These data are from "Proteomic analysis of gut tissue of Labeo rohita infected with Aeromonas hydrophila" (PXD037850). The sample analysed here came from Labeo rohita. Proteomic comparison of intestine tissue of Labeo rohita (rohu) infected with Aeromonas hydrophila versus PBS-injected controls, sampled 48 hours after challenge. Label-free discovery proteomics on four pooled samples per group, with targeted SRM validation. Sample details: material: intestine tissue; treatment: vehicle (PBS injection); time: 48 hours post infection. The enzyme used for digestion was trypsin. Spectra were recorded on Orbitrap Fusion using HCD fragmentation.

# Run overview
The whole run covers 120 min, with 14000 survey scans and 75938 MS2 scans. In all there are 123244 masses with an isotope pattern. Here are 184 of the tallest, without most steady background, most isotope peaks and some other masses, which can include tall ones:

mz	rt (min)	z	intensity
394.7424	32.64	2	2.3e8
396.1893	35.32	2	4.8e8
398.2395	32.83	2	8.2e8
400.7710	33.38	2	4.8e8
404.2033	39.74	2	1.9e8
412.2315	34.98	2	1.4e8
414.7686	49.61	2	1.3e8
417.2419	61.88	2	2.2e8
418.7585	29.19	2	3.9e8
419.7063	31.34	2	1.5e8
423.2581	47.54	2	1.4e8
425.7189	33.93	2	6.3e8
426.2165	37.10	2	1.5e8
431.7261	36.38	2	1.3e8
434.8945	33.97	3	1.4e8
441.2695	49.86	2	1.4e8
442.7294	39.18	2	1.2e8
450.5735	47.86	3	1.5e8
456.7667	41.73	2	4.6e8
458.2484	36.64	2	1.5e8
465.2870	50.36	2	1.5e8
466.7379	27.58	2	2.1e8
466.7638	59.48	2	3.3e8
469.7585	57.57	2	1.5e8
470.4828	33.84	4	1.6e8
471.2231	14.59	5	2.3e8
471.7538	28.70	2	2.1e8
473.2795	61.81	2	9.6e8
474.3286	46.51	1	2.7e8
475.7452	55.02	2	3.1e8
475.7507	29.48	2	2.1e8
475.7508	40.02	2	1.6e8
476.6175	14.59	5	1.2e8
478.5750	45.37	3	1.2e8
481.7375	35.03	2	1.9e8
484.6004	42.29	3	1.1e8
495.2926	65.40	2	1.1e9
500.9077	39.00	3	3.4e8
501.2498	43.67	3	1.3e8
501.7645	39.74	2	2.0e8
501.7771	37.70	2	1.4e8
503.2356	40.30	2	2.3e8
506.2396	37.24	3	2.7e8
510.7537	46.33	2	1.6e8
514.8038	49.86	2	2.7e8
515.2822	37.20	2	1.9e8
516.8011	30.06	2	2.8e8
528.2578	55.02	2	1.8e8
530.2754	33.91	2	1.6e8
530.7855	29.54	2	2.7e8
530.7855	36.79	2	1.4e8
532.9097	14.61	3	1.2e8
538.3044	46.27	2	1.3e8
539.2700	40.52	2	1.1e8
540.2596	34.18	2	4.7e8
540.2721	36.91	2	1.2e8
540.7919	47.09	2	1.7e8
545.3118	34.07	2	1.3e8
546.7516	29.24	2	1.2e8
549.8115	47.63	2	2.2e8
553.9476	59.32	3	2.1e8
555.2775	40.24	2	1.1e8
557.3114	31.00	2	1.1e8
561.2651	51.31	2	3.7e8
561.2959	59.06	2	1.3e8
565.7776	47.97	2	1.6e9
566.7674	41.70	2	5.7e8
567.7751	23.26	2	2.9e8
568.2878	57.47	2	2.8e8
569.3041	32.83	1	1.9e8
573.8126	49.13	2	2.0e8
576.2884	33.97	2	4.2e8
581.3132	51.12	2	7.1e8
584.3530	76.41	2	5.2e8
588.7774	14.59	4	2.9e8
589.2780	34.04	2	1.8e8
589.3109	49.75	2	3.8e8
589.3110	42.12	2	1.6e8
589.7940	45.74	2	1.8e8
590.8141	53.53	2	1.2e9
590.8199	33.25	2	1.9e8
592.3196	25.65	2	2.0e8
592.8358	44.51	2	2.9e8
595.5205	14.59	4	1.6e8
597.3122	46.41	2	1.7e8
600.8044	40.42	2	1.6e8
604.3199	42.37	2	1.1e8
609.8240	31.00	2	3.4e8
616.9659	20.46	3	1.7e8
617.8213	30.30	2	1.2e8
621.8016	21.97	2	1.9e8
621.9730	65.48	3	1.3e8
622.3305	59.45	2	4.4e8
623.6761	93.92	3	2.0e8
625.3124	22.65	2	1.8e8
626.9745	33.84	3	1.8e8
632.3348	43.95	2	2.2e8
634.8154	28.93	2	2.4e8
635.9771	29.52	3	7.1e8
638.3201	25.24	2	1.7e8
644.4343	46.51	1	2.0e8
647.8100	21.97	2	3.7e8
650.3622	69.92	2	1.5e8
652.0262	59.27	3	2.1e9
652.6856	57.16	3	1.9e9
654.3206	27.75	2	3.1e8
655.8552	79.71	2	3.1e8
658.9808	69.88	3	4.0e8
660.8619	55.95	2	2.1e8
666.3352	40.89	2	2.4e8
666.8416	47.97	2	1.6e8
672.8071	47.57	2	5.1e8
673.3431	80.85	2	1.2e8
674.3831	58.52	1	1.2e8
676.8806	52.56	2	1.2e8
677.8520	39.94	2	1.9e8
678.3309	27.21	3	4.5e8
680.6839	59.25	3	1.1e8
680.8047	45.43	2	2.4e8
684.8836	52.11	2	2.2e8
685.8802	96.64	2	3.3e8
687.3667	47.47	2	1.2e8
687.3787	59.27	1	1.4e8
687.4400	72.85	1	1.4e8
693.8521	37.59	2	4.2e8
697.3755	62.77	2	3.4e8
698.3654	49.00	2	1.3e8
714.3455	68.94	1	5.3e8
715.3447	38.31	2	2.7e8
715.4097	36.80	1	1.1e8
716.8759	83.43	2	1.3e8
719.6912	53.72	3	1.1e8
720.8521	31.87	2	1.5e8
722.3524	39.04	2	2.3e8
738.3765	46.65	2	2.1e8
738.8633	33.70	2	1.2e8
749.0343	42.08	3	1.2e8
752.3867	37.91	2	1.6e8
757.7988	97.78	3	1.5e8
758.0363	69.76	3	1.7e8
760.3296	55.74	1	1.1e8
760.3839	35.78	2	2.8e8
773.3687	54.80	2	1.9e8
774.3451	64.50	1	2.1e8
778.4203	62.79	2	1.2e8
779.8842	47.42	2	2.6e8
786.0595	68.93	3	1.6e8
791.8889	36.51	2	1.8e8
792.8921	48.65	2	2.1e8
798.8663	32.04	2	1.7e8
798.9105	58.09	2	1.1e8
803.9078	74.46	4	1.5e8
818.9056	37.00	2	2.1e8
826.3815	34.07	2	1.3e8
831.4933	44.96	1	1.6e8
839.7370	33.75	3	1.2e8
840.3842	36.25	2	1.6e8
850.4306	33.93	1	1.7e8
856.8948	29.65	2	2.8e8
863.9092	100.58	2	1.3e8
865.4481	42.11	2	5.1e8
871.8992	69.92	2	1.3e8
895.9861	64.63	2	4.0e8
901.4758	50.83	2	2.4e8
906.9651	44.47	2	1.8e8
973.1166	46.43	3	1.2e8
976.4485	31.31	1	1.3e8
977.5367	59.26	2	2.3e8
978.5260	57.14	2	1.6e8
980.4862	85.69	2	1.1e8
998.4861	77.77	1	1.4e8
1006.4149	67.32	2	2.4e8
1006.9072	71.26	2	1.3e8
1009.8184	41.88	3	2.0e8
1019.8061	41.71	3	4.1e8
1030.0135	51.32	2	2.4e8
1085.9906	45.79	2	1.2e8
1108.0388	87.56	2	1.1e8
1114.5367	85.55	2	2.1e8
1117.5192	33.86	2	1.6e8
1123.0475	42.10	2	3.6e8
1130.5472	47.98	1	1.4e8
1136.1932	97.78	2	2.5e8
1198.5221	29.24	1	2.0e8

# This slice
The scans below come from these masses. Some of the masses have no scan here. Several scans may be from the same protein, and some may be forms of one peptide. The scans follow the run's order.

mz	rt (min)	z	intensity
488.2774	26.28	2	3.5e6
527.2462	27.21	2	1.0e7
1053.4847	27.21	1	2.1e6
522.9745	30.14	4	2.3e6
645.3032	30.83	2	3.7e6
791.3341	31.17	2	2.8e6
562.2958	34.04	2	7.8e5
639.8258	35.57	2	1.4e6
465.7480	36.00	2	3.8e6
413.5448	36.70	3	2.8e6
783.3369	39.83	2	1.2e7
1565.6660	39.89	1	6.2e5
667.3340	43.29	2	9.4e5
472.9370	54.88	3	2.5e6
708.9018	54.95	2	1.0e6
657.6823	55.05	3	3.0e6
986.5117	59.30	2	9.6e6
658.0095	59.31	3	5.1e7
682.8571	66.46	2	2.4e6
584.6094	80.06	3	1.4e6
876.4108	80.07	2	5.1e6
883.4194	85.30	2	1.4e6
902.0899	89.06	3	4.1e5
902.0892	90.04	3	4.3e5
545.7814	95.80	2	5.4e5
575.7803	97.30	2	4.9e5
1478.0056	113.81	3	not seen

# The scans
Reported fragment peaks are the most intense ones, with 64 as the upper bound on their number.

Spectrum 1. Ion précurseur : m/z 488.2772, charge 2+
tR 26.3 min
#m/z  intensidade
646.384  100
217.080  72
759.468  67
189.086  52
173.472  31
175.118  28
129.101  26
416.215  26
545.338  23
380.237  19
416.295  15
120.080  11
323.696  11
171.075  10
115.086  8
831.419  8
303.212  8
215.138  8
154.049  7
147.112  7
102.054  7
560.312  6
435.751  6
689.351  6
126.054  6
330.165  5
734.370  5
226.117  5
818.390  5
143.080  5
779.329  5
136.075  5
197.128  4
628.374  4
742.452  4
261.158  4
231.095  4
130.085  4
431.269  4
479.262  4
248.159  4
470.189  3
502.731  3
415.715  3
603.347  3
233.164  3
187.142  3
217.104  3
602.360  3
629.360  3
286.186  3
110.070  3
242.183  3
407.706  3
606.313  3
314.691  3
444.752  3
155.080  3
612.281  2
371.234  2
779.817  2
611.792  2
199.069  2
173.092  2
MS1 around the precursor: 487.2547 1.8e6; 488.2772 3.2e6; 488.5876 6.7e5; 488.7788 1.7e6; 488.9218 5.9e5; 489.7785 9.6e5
Best candidate: SEITELKR, probability 0.99
Protein: a variant or close relative of Type I cytoskeletal 13-like protein (ROHU_035635, A0A498LA53)
Assignments:
mz,ion
175.118,y1
303.212,y2
416.295,y3
545.338,y4
646.384,y5
323.696,y5 2+
759.468,y6
380.237,y6 2+
217.080,b2
330.165,b3
286.186,y2-NH3
628.374,y5-H2O
629.360,y5-NH3
314.691,y5-H2O 2+
371.234,y6-H2O 2+
435.751,y7-H2O 2+
199.069,b2-H2O
189.086,a2
187.142,internal-IT-CO
197.128,internal-IT-H2O
215.138,internal-IT
231.095,internal-TE
242.183,internal-LK
102.054,imm. E

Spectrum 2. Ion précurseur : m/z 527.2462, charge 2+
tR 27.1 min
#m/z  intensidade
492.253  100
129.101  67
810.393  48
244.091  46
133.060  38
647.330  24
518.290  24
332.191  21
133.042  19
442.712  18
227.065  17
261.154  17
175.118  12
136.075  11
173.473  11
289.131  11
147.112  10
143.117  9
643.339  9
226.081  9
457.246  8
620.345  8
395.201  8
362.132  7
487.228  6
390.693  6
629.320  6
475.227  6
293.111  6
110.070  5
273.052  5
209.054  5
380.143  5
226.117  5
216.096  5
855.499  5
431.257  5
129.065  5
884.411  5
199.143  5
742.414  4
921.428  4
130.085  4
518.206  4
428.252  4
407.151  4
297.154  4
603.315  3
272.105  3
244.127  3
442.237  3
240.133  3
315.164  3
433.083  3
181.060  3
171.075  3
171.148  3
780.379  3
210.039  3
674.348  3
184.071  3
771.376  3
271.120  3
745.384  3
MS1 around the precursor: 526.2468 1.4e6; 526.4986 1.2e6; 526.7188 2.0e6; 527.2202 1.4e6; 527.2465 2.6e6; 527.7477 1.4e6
Best candidate: DQYESVANK, probability 0.99
Protein: a variant or close relative of Type I cytoskeletal 13-like protein (ROHU_035635, A0A498LA53)
Assignments:
mz,ion
147.112,y1
261.154,y2
332.191,y3
431.257,y4
518.290,y5
647.330,y6
810.393,y7
244.091,b2
407.151,b3
129.101,y1-H2O
130.085,y1-NH3
244.127,y2-NH3
315.164,y3-NH3
629.320,y6-H2O
921.428,y8-NH3
226.081,b2-H2O
227.065,b2-NH3
216.096,a2
362.132,internal-YES-H2O
380.143,internal-YES
136.075,imm. Y

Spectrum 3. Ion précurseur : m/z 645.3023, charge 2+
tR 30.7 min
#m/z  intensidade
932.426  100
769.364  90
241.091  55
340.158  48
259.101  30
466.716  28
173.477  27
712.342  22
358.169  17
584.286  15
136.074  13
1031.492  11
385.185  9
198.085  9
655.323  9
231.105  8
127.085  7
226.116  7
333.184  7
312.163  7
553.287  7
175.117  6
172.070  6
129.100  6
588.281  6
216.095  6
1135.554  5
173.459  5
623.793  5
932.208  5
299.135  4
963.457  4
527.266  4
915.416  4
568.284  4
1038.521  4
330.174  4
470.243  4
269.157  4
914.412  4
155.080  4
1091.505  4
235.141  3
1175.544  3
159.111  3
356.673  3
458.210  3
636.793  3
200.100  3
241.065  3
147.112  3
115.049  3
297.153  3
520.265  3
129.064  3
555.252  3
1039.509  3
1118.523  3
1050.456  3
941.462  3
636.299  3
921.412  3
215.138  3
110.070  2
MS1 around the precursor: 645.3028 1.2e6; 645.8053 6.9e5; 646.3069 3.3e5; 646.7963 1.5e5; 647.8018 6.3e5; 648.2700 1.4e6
Best candidate: [Carbamyl]-AGSVYGGAGGHGTR, probability 0.90
Protein: Type I cytoskeletal 13-like protein (ROHU_035635, A0A498LA53)
Assignments:
mz,ion
175.117,y1
333.184,y3
470.243,y4
527.266,y5
584.286,y6
655.323,y7
712.342,y8
356.673,y8 2+
769.364,y9
385.185,y9 2+
932.426,y10
466.716,y10 2+
1031.492,y11
1118.523,y12
1175.544,y13
588.281,y13 2+
115.049,b1
172.070,b2
259.101,b3
358.169,b4
914.412,y10-H2O
241.091,b3-H2O
340.158,b4-H2O
231.105,a3
330.174,a4
129.064,internal-GA
110.070,imm. H
136.074,imm. Y
915.416,y10-H2O isotope

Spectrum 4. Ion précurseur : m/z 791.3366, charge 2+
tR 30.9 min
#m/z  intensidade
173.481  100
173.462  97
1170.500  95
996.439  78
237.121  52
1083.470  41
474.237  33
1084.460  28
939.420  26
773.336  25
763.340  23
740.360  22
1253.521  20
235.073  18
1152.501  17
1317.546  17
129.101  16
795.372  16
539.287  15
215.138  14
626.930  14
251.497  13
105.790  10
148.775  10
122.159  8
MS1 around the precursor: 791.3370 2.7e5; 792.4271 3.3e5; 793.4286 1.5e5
Best candidate: TYM[Oxidation]SSGGSSSFGGGAGR, probability 0.90
Protein: Type I cytoskeletal 13-like protein (ROHU_035635, A0A498LA53)
Assignments:
mz,ion
474.237,y6
795.372,y9
939.420,y11
996.439,y12
1083.470,y13
1170.500,y14
1317.546,y15
1152.501,y14-H2O
237.121,a2
235.073,internal-M[Oxidation]S

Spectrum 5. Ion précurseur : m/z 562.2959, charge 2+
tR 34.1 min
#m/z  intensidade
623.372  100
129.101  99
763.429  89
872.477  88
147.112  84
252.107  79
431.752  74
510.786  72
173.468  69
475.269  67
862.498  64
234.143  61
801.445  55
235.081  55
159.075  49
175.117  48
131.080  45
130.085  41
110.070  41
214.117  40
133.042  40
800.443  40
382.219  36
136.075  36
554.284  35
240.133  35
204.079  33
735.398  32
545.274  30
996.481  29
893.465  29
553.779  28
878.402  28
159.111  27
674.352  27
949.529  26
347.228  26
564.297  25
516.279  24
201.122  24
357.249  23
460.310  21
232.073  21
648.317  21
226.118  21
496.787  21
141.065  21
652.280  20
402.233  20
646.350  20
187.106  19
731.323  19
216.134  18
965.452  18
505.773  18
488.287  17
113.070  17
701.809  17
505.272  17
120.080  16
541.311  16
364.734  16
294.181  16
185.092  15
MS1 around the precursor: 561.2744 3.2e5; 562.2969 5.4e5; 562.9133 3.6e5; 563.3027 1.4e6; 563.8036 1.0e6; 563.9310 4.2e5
Best candidate: NHAEELAALR, probability 0.75
Protein: a variant or close relative of Type I cytoskeletal 13-like protein (ROHU_035635, A0A498LA53), if the peptide is right
Assignments:
mz,ion
175.117,y1
801.445,y7
872.477,y8
505.272,y9 2+
252.107,b2
235.081,b2-NH3
553.779,precursor-NH3 2+
110.070,imm. H
505.773,y9 2+ isotope
554.284,precursor-NH3 2+ isotope

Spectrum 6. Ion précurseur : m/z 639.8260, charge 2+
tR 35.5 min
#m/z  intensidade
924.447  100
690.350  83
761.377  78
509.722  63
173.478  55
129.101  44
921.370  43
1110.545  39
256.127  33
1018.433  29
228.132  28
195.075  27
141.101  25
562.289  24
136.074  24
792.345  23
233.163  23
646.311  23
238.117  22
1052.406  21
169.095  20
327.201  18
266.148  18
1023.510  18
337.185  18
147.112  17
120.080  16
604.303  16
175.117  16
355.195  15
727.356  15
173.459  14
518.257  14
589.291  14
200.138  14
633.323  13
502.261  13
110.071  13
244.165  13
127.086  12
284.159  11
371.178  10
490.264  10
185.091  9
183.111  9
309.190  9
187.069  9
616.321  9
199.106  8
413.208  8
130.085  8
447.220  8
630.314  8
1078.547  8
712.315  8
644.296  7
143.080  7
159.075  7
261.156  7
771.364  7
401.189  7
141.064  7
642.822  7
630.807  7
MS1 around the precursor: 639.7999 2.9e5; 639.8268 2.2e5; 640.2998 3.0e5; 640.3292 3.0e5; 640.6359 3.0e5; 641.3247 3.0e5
Best candidate: APSVYAGAGGSSVR, probability 0.99
Protein: a variant or close relative of Type I cytoskeletal 13-like protein (ROHU_035635, A0A498LA53)
Assignments:
mz,ion
175.117,y1
562.289,y6
633.323,y7
690.350,y8
761.377,y9
924.447,y10
1023.510,y11
1110.545,y12
604.303,y13 2+
169.095,b2
256.127,b3
355.195,b4
518.257,b5
589.291,b6
646.311,b7
238.117,b3-H2O
337.185,b4-H2O
141.101,a2
228.132,a3
327.201,a4
490.264,a5
630.807,precursor-H2O 2+
185.091,internal-PS
266.148,internal-PSV-H2O
284.159,internal-PSV
447.220,internal-PSVY
136.074,imm. Y

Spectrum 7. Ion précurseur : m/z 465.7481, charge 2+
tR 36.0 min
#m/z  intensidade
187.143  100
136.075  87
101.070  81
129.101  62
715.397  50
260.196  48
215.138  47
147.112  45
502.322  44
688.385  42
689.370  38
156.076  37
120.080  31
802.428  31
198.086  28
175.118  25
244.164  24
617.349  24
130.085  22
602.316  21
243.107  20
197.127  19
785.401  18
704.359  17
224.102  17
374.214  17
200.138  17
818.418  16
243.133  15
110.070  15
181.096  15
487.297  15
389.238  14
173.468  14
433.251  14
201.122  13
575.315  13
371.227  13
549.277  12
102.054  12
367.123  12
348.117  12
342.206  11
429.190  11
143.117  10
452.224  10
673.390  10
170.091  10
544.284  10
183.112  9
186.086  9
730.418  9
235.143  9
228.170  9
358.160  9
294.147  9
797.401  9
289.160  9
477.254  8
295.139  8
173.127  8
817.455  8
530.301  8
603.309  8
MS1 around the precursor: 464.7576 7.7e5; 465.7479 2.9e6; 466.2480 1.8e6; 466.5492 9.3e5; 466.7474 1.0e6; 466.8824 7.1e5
Best candidate: [Carbamidomethyl]-ANADLELK, probability 0.90
Protein: Type I cytoskeletal 13-like protein (ROHU_035635, A0A498LA53)
Assignments:
mz,ion
147.112,y1
260.196,y2
389.238,y3
502.322,y4
617.349,y5
688.385,y6
802.428,y7
243.107,b2
129.101,y1-H2O
130.085,y1-NH3
371.227,y3-H2O
785.401,y7-NH3
101.070,a1
358.160,internal-DLE
102.054,imm. E

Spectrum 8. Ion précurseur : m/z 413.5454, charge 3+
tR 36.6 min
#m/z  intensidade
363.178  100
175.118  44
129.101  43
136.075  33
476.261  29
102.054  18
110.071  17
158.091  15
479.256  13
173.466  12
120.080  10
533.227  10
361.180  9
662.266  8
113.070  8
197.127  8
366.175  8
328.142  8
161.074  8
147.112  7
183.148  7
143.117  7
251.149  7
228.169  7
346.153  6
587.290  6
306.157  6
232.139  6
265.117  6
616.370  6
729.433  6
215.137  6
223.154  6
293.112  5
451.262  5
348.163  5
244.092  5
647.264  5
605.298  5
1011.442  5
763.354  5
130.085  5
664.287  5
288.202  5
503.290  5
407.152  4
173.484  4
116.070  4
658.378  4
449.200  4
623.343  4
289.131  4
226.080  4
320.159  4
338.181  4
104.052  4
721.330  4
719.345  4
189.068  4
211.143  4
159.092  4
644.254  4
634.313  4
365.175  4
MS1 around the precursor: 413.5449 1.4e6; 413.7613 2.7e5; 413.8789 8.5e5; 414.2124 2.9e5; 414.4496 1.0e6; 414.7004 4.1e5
Best candidate: VKYENELGMR, probability 0.98
Protein: a variant or close relative of Type I cytoskeletal 13-like protein (ROHU_035635, A0A498LA53)
Assignments:
mz,ion
175.118,y1
306.157,y2
363.178,y3
476.261,y4
605.298,y5
719.345,y6
1011.442,y8
228.169,b2
634.313,b5
763.354,b6
158.091,y1-NH3
289.131,y2-NH3
346.153,y3-NH3
587.290,y5-H2O
211.143,b2-NH3
161.074,internal-GM-CO
189.068,internal-GM
226.080,internal-EN-H2O
244.092,internal-EN
265.117,internal-YE-CO
293.112,internal-YE
407.152,internal-YEN
102.054,imm. E
104.052,imm. M
136.075,imm. Y

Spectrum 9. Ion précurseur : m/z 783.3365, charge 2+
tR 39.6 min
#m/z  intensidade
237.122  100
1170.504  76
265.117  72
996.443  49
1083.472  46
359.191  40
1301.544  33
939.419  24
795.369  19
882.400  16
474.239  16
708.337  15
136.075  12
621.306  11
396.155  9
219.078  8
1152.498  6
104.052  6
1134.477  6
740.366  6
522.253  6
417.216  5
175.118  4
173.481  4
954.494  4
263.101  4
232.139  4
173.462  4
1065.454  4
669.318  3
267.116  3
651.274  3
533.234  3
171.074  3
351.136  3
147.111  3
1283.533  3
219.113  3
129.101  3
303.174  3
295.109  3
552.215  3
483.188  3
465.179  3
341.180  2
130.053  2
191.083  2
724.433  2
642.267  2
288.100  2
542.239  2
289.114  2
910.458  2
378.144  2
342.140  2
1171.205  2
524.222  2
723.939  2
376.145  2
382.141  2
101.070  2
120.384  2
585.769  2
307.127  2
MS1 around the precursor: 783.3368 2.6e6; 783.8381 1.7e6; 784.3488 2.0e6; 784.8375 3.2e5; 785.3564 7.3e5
Compared with scan 4, the neutral mass is about 16.00 Da lighter. The peaks in common include scan 4's y6, y9, y11, y12, y13 and y14. Shifted by that mass: scan 4's y15 to 1301.544.
Best candidate: TYMSSGGSSSFGGGAGR, probability 0.99
Protein: Type I cytoskeletal 13-like protein (ROHU_035635, A0A498LA53)
Assignments:
mz,ion
175.118,y1
232.139,y2
303.174,y3
417.216,y5
474.239,y6
621.306,y7
708.337,y8
795.369,y9
882.400,y10
939.419,y11
996.443,y12
1083.472,y13
542.239,y13 2+
1170.504,y14
1301.544,y15
651.274,y15 2+
265.117,b2
396.155,b3
483.188,b4
1065.454,y13-H2O
533.234,y13-H2O 2+
1152.498,y14-H2O
1283.533,y15-H2O
642.267,y15-H2O 2+
378.144,b3-H2O
465.179,b4-H2O
237.122,a2
191.083,internal-MS-CO
219.078,internal-MS
267.116,internal-YM-CO
289.114,internal-SSGG
295.109,internal-YM
382.141,internal-YMS
104.052,imm. M
136.075,imm. Y

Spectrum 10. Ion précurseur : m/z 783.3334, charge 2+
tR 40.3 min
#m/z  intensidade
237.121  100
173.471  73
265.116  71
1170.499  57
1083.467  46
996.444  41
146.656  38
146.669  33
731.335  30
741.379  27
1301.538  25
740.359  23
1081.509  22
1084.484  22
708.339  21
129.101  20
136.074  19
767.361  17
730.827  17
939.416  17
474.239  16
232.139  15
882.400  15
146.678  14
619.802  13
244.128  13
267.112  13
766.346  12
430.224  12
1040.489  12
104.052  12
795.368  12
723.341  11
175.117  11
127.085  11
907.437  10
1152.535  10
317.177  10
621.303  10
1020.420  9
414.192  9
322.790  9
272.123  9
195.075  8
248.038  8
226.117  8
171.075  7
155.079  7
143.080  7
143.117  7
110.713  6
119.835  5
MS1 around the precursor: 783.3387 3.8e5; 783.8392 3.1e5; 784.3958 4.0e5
The same precursor as scan 9. Shared peaks include scan 9's y8, y9, y10, y11, y12, y13, y14 and y15.
Best candidate: TYMSSGGSSSFGGGAGR, probability 0.99
Protein: Type I cytoskeletal 13-like protein (ROHU_035635, A0A498LA53)
Assignments:
mz,ion
175.117,y1
232.139,y2
474.239,y6
621.303,y7
708.339,y8
795.368,y9
882.400,y10
939.416,y11
996.444,y12
1083.467,y13
1170.499,y14
1301.538,y15
265.116,b2
237.121,a2
104.052,imm. M
136.074,imm. Y

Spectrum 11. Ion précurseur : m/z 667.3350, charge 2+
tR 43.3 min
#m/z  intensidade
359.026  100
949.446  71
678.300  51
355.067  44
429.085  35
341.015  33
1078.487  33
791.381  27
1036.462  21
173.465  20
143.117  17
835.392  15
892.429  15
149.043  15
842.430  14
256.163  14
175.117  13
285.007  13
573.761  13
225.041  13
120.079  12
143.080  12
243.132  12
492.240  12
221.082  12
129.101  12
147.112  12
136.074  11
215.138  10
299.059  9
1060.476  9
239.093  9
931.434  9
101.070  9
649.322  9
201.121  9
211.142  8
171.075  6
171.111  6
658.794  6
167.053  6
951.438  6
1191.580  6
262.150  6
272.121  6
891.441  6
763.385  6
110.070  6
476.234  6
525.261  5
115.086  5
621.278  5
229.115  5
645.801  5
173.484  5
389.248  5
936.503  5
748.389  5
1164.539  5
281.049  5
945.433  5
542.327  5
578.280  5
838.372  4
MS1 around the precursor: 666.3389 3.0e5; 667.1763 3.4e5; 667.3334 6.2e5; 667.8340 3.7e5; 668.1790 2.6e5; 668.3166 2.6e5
Best candidate: AALEGTLGETESR, probability 0.99
Protein: a variant or close relative of Type I cytoskeletal 13-like protein (ROHU_035635, A0A498LA53)
Assignments:
mz,ion
175.117,y1
262.150,y2
492.240,y4
621.278,y5
678.300,y6
791.381,y7
892.429,y8
949.446,y9
1078.487,y10
1191.580,y11
143.080,b2
256.163,b3
931.434,y9-H2O
1060.476,y10-H2O
525.261,b6-H2O
115.086,a2

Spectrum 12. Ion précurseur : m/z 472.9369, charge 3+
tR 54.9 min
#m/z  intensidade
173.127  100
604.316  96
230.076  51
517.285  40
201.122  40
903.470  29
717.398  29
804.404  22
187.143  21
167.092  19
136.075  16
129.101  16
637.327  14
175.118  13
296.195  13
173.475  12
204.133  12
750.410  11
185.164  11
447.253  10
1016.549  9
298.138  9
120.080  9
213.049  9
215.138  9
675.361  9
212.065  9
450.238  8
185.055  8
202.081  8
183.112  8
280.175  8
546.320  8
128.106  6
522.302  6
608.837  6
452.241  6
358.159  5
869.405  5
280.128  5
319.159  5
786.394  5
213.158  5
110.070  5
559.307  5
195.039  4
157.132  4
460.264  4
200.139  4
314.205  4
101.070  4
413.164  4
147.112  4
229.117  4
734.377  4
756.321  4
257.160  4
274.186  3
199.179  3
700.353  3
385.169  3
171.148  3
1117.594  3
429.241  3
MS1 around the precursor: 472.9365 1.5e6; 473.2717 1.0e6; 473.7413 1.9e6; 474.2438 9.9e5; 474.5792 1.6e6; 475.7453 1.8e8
Best candidate: TVVTIVEEVKDGK, probability 0.99
Protein: a variant or close relative of Type I cytoskeletal 13-like protein (ROHU_035635, A0A498LA53)
Assignments:
mz,ion
147.112,y1
204.133,y2
319.159,y3
447.253,y4
546.320,y5
675.361,y6
804.404,y7
903.470,y8
452.241,y8 2+
1016.549,y9
1117.594,y10
559.307,y10 2+
608.837,y11 2+
201.122,b2
129.101,y1-H2O
429.241,y4-H2O
786.394,y7-H2O
183.112,b2-H2O
173.127,a2
296.195,internal-VTI-H2O
314.205,internal-VTI
358.159,internal-VEE

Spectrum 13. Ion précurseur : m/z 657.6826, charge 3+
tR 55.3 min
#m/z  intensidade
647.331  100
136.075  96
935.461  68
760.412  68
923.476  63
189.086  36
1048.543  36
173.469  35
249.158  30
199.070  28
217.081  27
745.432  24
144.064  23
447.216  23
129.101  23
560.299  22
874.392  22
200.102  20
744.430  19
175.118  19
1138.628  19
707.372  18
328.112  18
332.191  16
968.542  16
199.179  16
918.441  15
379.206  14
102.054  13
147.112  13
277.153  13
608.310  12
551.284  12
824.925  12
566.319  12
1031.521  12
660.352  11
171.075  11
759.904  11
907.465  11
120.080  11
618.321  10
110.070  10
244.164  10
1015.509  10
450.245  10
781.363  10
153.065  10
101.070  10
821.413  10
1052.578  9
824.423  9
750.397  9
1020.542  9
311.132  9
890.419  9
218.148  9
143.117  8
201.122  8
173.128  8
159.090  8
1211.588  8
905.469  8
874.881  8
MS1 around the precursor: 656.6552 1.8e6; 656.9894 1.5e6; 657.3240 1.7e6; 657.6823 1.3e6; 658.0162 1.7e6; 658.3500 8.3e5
Best candidate: IQHATGVNGGIYLSIDNAK, probability 0.99
Protein: Type I cytoskeletal 13-like protein (ROHU_035635, A0A498LA53)
Assignments:
mz,ion
147.112,y1
218.148,y2
332.191,y3
447.216,y4
560.299,y5
647.331,y6
760.412,y7
923.476,y8
379.206,b3
450.245,b4
551.284,b5
608.310,b6
707.372,b7
821.413,b8
935.461,b10
1048.543,b11
129.101,y1-H2O
201.122,y2-NH3
905.469,y8-H2O
918.441,b10-NH3
1031.521,b11-NH3
907.465,a10
249.158,internal-IY-CO
277.153,internal-IY
101.070,imm. Q
110.070,imm. H
136.075,imm. Y

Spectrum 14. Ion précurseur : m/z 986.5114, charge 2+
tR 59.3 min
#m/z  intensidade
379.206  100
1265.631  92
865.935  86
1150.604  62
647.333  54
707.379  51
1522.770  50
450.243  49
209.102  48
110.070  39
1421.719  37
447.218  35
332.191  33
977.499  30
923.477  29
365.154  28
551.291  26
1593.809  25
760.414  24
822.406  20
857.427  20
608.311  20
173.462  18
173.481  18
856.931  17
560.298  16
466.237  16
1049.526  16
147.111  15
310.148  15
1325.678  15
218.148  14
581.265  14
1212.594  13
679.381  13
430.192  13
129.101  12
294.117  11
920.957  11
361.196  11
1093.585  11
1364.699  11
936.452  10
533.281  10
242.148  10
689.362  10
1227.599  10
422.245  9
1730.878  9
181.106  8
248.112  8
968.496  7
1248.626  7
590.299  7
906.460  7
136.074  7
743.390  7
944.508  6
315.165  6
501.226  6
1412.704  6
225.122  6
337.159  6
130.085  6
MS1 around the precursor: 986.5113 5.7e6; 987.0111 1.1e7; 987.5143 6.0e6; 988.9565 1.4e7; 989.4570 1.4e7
Relative to scan 13, this peptide measures about 0.98 Da heavier. Recurring here: scan 13's y1, y2, y3, y4, y5, y6, y7 and y8. Moved by the same mass: that scan's b8 to 822.406, b10 to 936.452, b11 to 1049.526.
Best candidate: IQHATGVN[Deamidated]GGIYLSIDNAK, probability 0.99
Protein: Type I cytoskeletal 13-like protein (ROHU_035635, A0A498LA53)
Assignments:
mz,ion
147.111,y1
218.148,y2
332.191,y3
447.218,y4
560.298,y5
647.333,y6
760.414,y7
923.477,y8
1093.585,y10
1150.604,y11
1265.631,y12
1364.699,y13
1421.719,y14
1522.770,y15
1593.809,y16
865.935,y17 2+
242.148,b2
379.206,b3
450.243,b4
551.291,b5
608.311,b6
707.379,b7
822.406,b8
936.452,b10
1049.526,b11
1212.594,b12
1325.678,b13
1412.704,b14
129.101,y1-H2O
130.085,y1-NH3
315.165,y3-NH3
430.192,y4-NH3
743.390,y7-NH3
906.460,y8-NH3
856.931,y17-H2O 2+
857.427,y17-NH3 2+
920.957,y18-H2O 2+
225.122,b2-NH3
361.196,b3-H2O
533.281,b5-H2O
590.299,b6-H2O
689.362,b7-H2O
422.245,a4
679.381,a7
977.499,precursor-H2O 2+
181.106,internal-HA-CO
209.102,internal-HA
310.148,internal-HAT
337.159,internal-QHA
110.070,imm. H
136.074,imm. Y

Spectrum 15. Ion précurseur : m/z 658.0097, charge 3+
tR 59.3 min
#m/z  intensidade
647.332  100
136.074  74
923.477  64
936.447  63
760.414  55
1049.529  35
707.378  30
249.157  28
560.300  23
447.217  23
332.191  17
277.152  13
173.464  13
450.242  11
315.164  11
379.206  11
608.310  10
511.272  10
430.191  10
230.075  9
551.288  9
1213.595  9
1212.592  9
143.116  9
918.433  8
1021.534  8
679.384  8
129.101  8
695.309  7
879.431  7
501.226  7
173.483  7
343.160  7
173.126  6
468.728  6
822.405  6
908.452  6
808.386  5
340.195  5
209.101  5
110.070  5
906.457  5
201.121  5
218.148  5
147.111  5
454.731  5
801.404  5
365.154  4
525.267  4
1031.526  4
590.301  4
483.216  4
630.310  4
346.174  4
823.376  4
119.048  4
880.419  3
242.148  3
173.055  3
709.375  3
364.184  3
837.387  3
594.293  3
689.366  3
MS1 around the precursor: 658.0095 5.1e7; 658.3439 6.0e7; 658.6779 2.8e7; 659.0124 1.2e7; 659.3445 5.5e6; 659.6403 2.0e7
The same neutral mass as scan 14, in a different charge state and at about the same time. The peaks in common include that scan's y1, y2, y3, y4, y5, y6, y7 and y8.
Best candidate: IQHATGVN[Deamidated]GGIYLSIDNAK, probability 0.99
Protein: Type I cytoskeletal 13-like protein (ROHU_035635, A0A498LA53)
Assignments:
mz,ion
147.111,y1
218.148,y2
332.191,y3
447.217,y4
560.300,y5
647.332,y6
760.414,y7
923.477,y8
242.148,b2
379.206,b3
450.242,b4
551.288,b5
608.310,b6
707.378,b7
822.405,b8
879.431,b9
936.447,b10
468.728,b10 2+
1049.529,b11
525.267,b11 2+
1212.592,b12
129.101,y1-H2O
201.121,y2-NH3
315.164,y3-NH3
430.191,y4-NH3
630.310,y6-NH3
906.457,y8-NH3
590.301,b6-H2O
689.366,b7-H2O
918.433,b10-H2O
1031.526,b11-H2O
679.384,a7
908.452,a10
1021.534,a11
173.055,internal-N[Deamidated]G
209.101,internal-HA
230.075,internal-DN
249.157,internal-IY-CO
277.152,internal-IY
343.160,internal-IDN
346.174,internal-YLS-H2O
364.184,internal-YLS
110.070,imm. H
136.074,imm. Y
1213.595,b12 isotope

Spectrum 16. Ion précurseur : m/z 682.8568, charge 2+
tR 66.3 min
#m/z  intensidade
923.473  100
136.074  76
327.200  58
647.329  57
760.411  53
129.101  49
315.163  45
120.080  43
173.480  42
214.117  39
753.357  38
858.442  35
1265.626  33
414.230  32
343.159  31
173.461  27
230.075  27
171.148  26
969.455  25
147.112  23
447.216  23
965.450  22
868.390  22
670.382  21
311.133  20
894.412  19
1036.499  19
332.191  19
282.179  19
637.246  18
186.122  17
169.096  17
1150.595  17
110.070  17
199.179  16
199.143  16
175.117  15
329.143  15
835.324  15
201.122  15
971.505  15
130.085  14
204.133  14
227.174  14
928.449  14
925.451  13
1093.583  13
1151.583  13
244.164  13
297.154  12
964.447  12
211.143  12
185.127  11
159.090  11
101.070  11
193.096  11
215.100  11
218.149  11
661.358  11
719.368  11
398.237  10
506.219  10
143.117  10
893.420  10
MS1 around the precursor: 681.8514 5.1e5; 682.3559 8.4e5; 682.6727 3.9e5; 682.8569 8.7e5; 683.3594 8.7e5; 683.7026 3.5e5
Relative to scan 15, the neutral mass is about 607.31 Da lighter. Recurring here: scan 15's y1, y2, y3, y4, y6, y7 and y8. Shifted by that mass: scan 15's b8 to 215.100 (b2 here), b10 to 329.143 (b4 here).
Best candidate: VN[Deamidated]GGIYLSIDNAK, probability 0.95
Protein: Type I cytoskeletal 13-like protein (ROHU_035635, A0A498LA53)
Assignments:
mz,ion
147.112,y1
218.149,y2
332.191,y3
447.216,y4
647.329,y6
760.411,y7
923.473,y8
1093.583,y10
1150.595,y11
1265.626,y12
215.100,b2
329.143,b4
129.101,y1-H2O
130.085,y1-NH3
201.122,y2-NH3
315.163,y3-NH3
311.133,b4-H2O
230.075,internal-N[Deamidated]GG
343.159,internal-IDN
136.074,imm. Y

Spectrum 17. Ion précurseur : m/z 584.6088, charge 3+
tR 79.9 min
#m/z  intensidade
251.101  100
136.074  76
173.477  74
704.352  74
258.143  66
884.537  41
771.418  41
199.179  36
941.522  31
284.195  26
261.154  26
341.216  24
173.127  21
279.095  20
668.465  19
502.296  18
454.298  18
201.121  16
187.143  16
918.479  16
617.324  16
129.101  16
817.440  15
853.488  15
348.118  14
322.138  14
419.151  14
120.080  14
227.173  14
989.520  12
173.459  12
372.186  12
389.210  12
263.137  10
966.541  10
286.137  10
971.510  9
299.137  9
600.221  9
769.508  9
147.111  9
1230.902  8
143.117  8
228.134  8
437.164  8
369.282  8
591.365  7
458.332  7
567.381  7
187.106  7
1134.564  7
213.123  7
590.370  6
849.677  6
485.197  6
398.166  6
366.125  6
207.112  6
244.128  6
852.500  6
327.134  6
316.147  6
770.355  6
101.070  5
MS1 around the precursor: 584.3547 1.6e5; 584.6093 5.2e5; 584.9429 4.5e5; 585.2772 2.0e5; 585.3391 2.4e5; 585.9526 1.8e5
Best candidate: DYSAYYATISDLQNK, probability 0.99
Protein: a variant or close relative of Type I cytoskeletal 13-like protein (ROHU_035635, A0A498LA53)
Assignments:
mz,ion
147.111,y1
261.154,y2
389.210,y3
502.296,y4
617.324,y5
704.352,y6
817.440,y7
918.479,y8
989.520,y9
279.095,b2
366.125,b3
437.164,b4
600.221,b5
129.101,y1-H2O
244.128,y2-NH3
372.186,y3-NH3
971.510,y9-H2O
1134.564,y10-H2O
348.118,b3-H2O
419.151,b4-H2O
251.101,a2
173.127,internal-IS-CO
201.121,internal-IS
299.137,internal-YY-CO
316.147,internal-ISD
322.138,internal-YSA
327.134,internal-YY
398.166,internal-AYY
485.197,internal-YSAY
101.070,imm. Q
136.074,imm. Y

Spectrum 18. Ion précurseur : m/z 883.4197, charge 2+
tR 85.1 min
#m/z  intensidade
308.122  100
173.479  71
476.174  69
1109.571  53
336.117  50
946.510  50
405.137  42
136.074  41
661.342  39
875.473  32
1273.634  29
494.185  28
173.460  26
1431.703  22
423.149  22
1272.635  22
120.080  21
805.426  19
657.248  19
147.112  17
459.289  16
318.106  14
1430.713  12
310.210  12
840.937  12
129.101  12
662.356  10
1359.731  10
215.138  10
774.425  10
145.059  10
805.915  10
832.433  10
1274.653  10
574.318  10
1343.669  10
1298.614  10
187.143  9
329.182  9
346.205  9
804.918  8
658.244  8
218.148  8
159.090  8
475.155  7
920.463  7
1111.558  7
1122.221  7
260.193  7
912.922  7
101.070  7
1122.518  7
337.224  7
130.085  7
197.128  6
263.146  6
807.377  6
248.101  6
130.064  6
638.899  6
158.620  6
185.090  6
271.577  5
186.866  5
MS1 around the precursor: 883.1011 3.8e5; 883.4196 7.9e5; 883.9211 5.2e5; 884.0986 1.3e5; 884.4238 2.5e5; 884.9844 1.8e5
Best candidate: [Carbamidomethyl]-DYSAYYATISDLQAK, probability 0.65 or D[Carbamidomethyl]YSAYYATISDLQAK, probability 0.05
Localization is not certain.
Protein: Type I cytoskeletal 13-like protein (ROHU_035635, A0A498LA53), if the peptide is right
Assignments for the leading candidate:
mz,ion
147.112,y1
218.148,y2
346.205,y3
459.289,y4
574.318,y5
661.342,y6
774.425,y7
875.473,y8
946.510,y9
1109.571,y10
1272.635,y11
1343.669,y12
1430.713,y13
336.117,b2
423.149,b3
494.185,b4
657.248,b5
129.101,y1-H2O
130.085,y1-NH3
329.182,y3-NH3
318.106,b2-H2O
405.137,b3-H2O
476.174,b4-H2O
145.059,a1
308.122,a2
187.143,internal-TI-CO
197.128,internal-TI-H2O
215.138,internal-TI
101.070,imm. Q
136.074,imm. Y
1273.634,y11 isotope

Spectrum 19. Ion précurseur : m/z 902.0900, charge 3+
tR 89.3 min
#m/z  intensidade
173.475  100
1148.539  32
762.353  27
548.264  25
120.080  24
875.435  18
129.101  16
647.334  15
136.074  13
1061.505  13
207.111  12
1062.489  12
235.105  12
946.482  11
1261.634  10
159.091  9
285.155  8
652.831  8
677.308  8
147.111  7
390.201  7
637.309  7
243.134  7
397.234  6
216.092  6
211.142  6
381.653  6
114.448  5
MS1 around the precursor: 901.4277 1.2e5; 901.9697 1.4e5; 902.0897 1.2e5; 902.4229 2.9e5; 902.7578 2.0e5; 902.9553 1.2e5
Best candidate: SFSAGGGVGAGYGGGFNLSDAIDVSANEK, probability 0.90
Protein: Type I cytoskeletal 13-like protein (ROHU_035635, A0A498LA53)
Assignments:
mz,ion
147.111,y1
390.201,y3
548.264,y5
647.334,y6
762.353,y7
875.435,y8
946.482,y9
1061.505,y10
1148.539,y11
1261.634,y12
235.105,b2
129.101,y1-H2O
1062.489,y22-NH3 2+
207.111,a2
285.155,internal-GVGA
120.080,imm. F
136.074,imm. Y

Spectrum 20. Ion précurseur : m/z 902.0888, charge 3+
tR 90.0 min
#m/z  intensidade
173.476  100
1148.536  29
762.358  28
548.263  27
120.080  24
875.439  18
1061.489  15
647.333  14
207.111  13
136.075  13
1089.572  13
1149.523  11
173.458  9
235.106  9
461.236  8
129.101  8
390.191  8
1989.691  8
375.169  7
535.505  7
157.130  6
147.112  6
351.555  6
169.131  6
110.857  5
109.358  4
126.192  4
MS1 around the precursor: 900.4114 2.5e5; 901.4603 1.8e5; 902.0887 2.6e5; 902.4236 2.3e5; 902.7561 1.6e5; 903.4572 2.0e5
The same precursor as scan 19. Recurring here: that scan's b2, y1, y3, y5, y6, y7, y8 and y11.
Best candidate: SFSAGGGVGAGYGGGFNLSDAIDVSANEK, probability 0.90
Protein: Type I cytoskeletal 13-like protein (ROHU_035635, A0A498LA53)
Assignments:
mz,ion
147.112,y1
390.191,y3
461.236,y4
548.263,y5
647.333,y6
762.358,y7
875.439,y8
1148.536,y11
235.106,b2
129.101,y1-H2O
207.111,a2
120.080,imm. F
136.075,imm. Y

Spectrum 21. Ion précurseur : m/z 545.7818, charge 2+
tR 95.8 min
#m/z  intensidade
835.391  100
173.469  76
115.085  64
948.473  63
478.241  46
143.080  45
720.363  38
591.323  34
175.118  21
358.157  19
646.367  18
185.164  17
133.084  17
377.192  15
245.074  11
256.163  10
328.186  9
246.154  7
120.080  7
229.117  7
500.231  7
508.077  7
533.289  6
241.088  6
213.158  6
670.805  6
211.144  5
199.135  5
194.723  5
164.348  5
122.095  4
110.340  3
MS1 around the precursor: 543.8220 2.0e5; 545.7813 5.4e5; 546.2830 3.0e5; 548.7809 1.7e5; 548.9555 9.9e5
Best candidate: [Carbamyl]-VLDELTMAR, probability 0.85
Protein: a variant or close relative of Type I cytoskeletal 13-like protein (ROHU_035635, A0A498LA53)
Assignments:
mz,ion
175.118,y1
246.154,y2
377.192,y3
478.241,y4
591.323,y5
720.363,y6
835.391,y7
948.473,y8
143.080,b1
256.163,b2
500.231,b4
115.085,a1
229.117,internal-LD
245.074,internal-DE
358.157,internal-LDE

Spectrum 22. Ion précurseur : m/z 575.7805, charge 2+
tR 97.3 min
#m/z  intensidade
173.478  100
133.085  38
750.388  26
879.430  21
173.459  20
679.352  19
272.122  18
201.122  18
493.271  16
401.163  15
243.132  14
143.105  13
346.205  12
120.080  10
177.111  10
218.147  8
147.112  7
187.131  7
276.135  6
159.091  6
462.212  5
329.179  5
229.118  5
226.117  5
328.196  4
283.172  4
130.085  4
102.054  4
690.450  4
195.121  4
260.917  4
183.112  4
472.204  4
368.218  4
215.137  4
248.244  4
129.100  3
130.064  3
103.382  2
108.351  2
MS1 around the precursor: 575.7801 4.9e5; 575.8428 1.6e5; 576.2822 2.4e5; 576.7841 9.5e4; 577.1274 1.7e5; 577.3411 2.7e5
Best candidate: [Carbamyl]-DLEAWFQAK, probability 0.85
Protein: a variant or close relative of Type I cytoskeletal 13-like protein (ROHU_035635, A0A498LA53)
Assignments:
mz,ion
147.112,y1
218.147,y2
346.205,y3
493.271,y4
679.352,y5
750.388,y6
879.430,y7
272.122,b2
401.163,b3
472.204,b4
129.100,y1-H2O
130.085,y1-NH3
201.122,y2-NH3
328.196,y3-H2O
329.179,y3-NH3
215.137,internal-LE-CO
243.132,internal-LE
276.135,internal-FQ
462.212,internal-WFQ
102.054,imm. E
120.080,imm. F
159.091,imm. W

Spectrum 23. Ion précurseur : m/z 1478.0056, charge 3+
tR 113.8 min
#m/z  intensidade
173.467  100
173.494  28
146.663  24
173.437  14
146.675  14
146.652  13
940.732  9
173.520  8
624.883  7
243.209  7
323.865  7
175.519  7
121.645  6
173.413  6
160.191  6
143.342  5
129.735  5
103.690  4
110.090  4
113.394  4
Best candidate: unassigned

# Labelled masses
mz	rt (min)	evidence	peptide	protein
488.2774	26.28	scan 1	SEITELKR	a variant or close relative of Type I cytoskeletal 13-like protein (A0A498LA53)
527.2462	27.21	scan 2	DQYESVANK	a variant or close relative of Type I cytoskeletal 13-like protein (A0A498LA53)
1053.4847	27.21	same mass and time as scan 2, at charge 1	DQYESVANK	a variant or close relative of Type I cytoskeletal 13-like protein (A0A498LA53)
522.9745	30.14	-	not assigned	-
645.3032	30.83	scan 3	[Carbamyl]-AGSVYGGAGGHGTR	Type I cytoskeletal 13-like protein (A0A498LA53)
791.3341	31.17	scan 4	TYM[Oxidation]SSGGSSSFGGGAGR	Type I cytoskeletal 13-like protein (A0A498LA53)
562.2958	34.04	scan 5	NHAEELAALR (uncertain)	a variant or close relative of Type I cytoskeletal 13-like protein (A0A498LA53), if the peptide is right
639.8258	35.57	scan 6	APSVYAGAGGSSVR	a variant or close relative of Type I cytoskeletal 13-like protein (A0A498LA53)
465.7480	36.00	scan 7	[Carbamidomethyl]-ANADLELK	Type I cytoskeletal 13-like protein (A0A498LA53)
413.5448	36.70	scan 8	VKYENELGMR	a variant or close relative of Type I cytoskeletal 13-like protein (A0A498LA53)
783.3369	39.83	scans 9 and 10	TYMSSGGSSSFGGGAGR	Type I cytoskeletal 13-like protein (A0A498LA53)
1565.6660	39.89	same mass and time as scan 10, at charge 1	TYMSSGGSSSFGGGAGR	Type I cytoskeletal 13-like protein (A0A498LA53)
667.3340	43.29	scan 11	AALEGTLGETESR	a variant or close relative of Type I cytoskeletal 13-like protein (A0A498LA53)
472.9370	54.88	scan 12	TVVTIVEEVKDGK	a variant or close relative of Type I cytoskeletal 13-like protein (A0A498LA53)
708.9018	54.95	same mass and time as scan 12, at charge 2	TVVTIVEEVKDGK	a variant or close relative of Type I cytoskeletal 13-like protein (A0A498LA53)
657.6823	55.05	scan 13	IQHATGVNGGIYLSIDNAK	Type I cytoskeletal 13-like protein (A0A498LA53)
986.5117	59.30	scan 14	IQHATGVN[Deamidated]GGIYLSIDNAK	Type I cytoskeletal 13-like protein (A0A498LA53)
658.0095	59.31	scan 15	IQHATGVN[Deamidated]GGIYLSIDNAK	Type I cytoskeletal 13-like protein (A0A498LA53)
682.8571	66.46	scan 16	VN[Deamidated]GGIYLSIDNAK	Type I cytoskeletal 13-like protein (A0A498LA53)
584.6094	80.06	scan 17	DYSAYYATISDLQNK	a variant or close relative of Type I cytoskeletal 13-like protein (A0A498LA53)
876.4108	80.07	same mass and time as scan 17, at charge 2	DYSAYYATISDLQNK	a variant or close relative of Type I cytoskeletal 13-like protein (A0A498LA53)
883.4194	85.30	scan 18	[Carbamidomethyl]-DYSAYYATISDLQAK (uncertain)	Type I cytoskeletal 13-like protein (A0A498LA53), if the peptide is right
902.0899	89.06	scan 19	SFSAGGGVGAGYGGGFNLSDAIDVSANEK	Type I cytoskeletal 13-like protein (A0A498LA53)
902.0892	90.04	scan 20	SFSAGGGVGAGYGGGFNLSDAIDVSANEK	Type I cytoskeletal 13-like protein (A0A498LA53)
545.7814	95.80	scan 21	[Carbamyl]-VLDELTMAR	a variant or close relative of Type I cytoskeletal 13-like protein (A0A498LA53)
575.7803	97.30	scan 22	[Carbamyl]-DLEAWFQAK	a variant or close relative of Type I cytoskeletal 13-like protein (A0A498LA53)
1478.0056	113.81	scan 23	not assigned	-

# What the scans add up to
- Scans 1, 2, 3, 4, 6, 7, 8, 9, 10, 11, 12, 13, 14, 15, 16, 17, 19, 20, 21 and 22: 15 peptides of Type I cytoskeletal 13-like protein (ROHU_035635, A0A498LA53) or of its close relatives. Scans 5 and 18 may belong here too.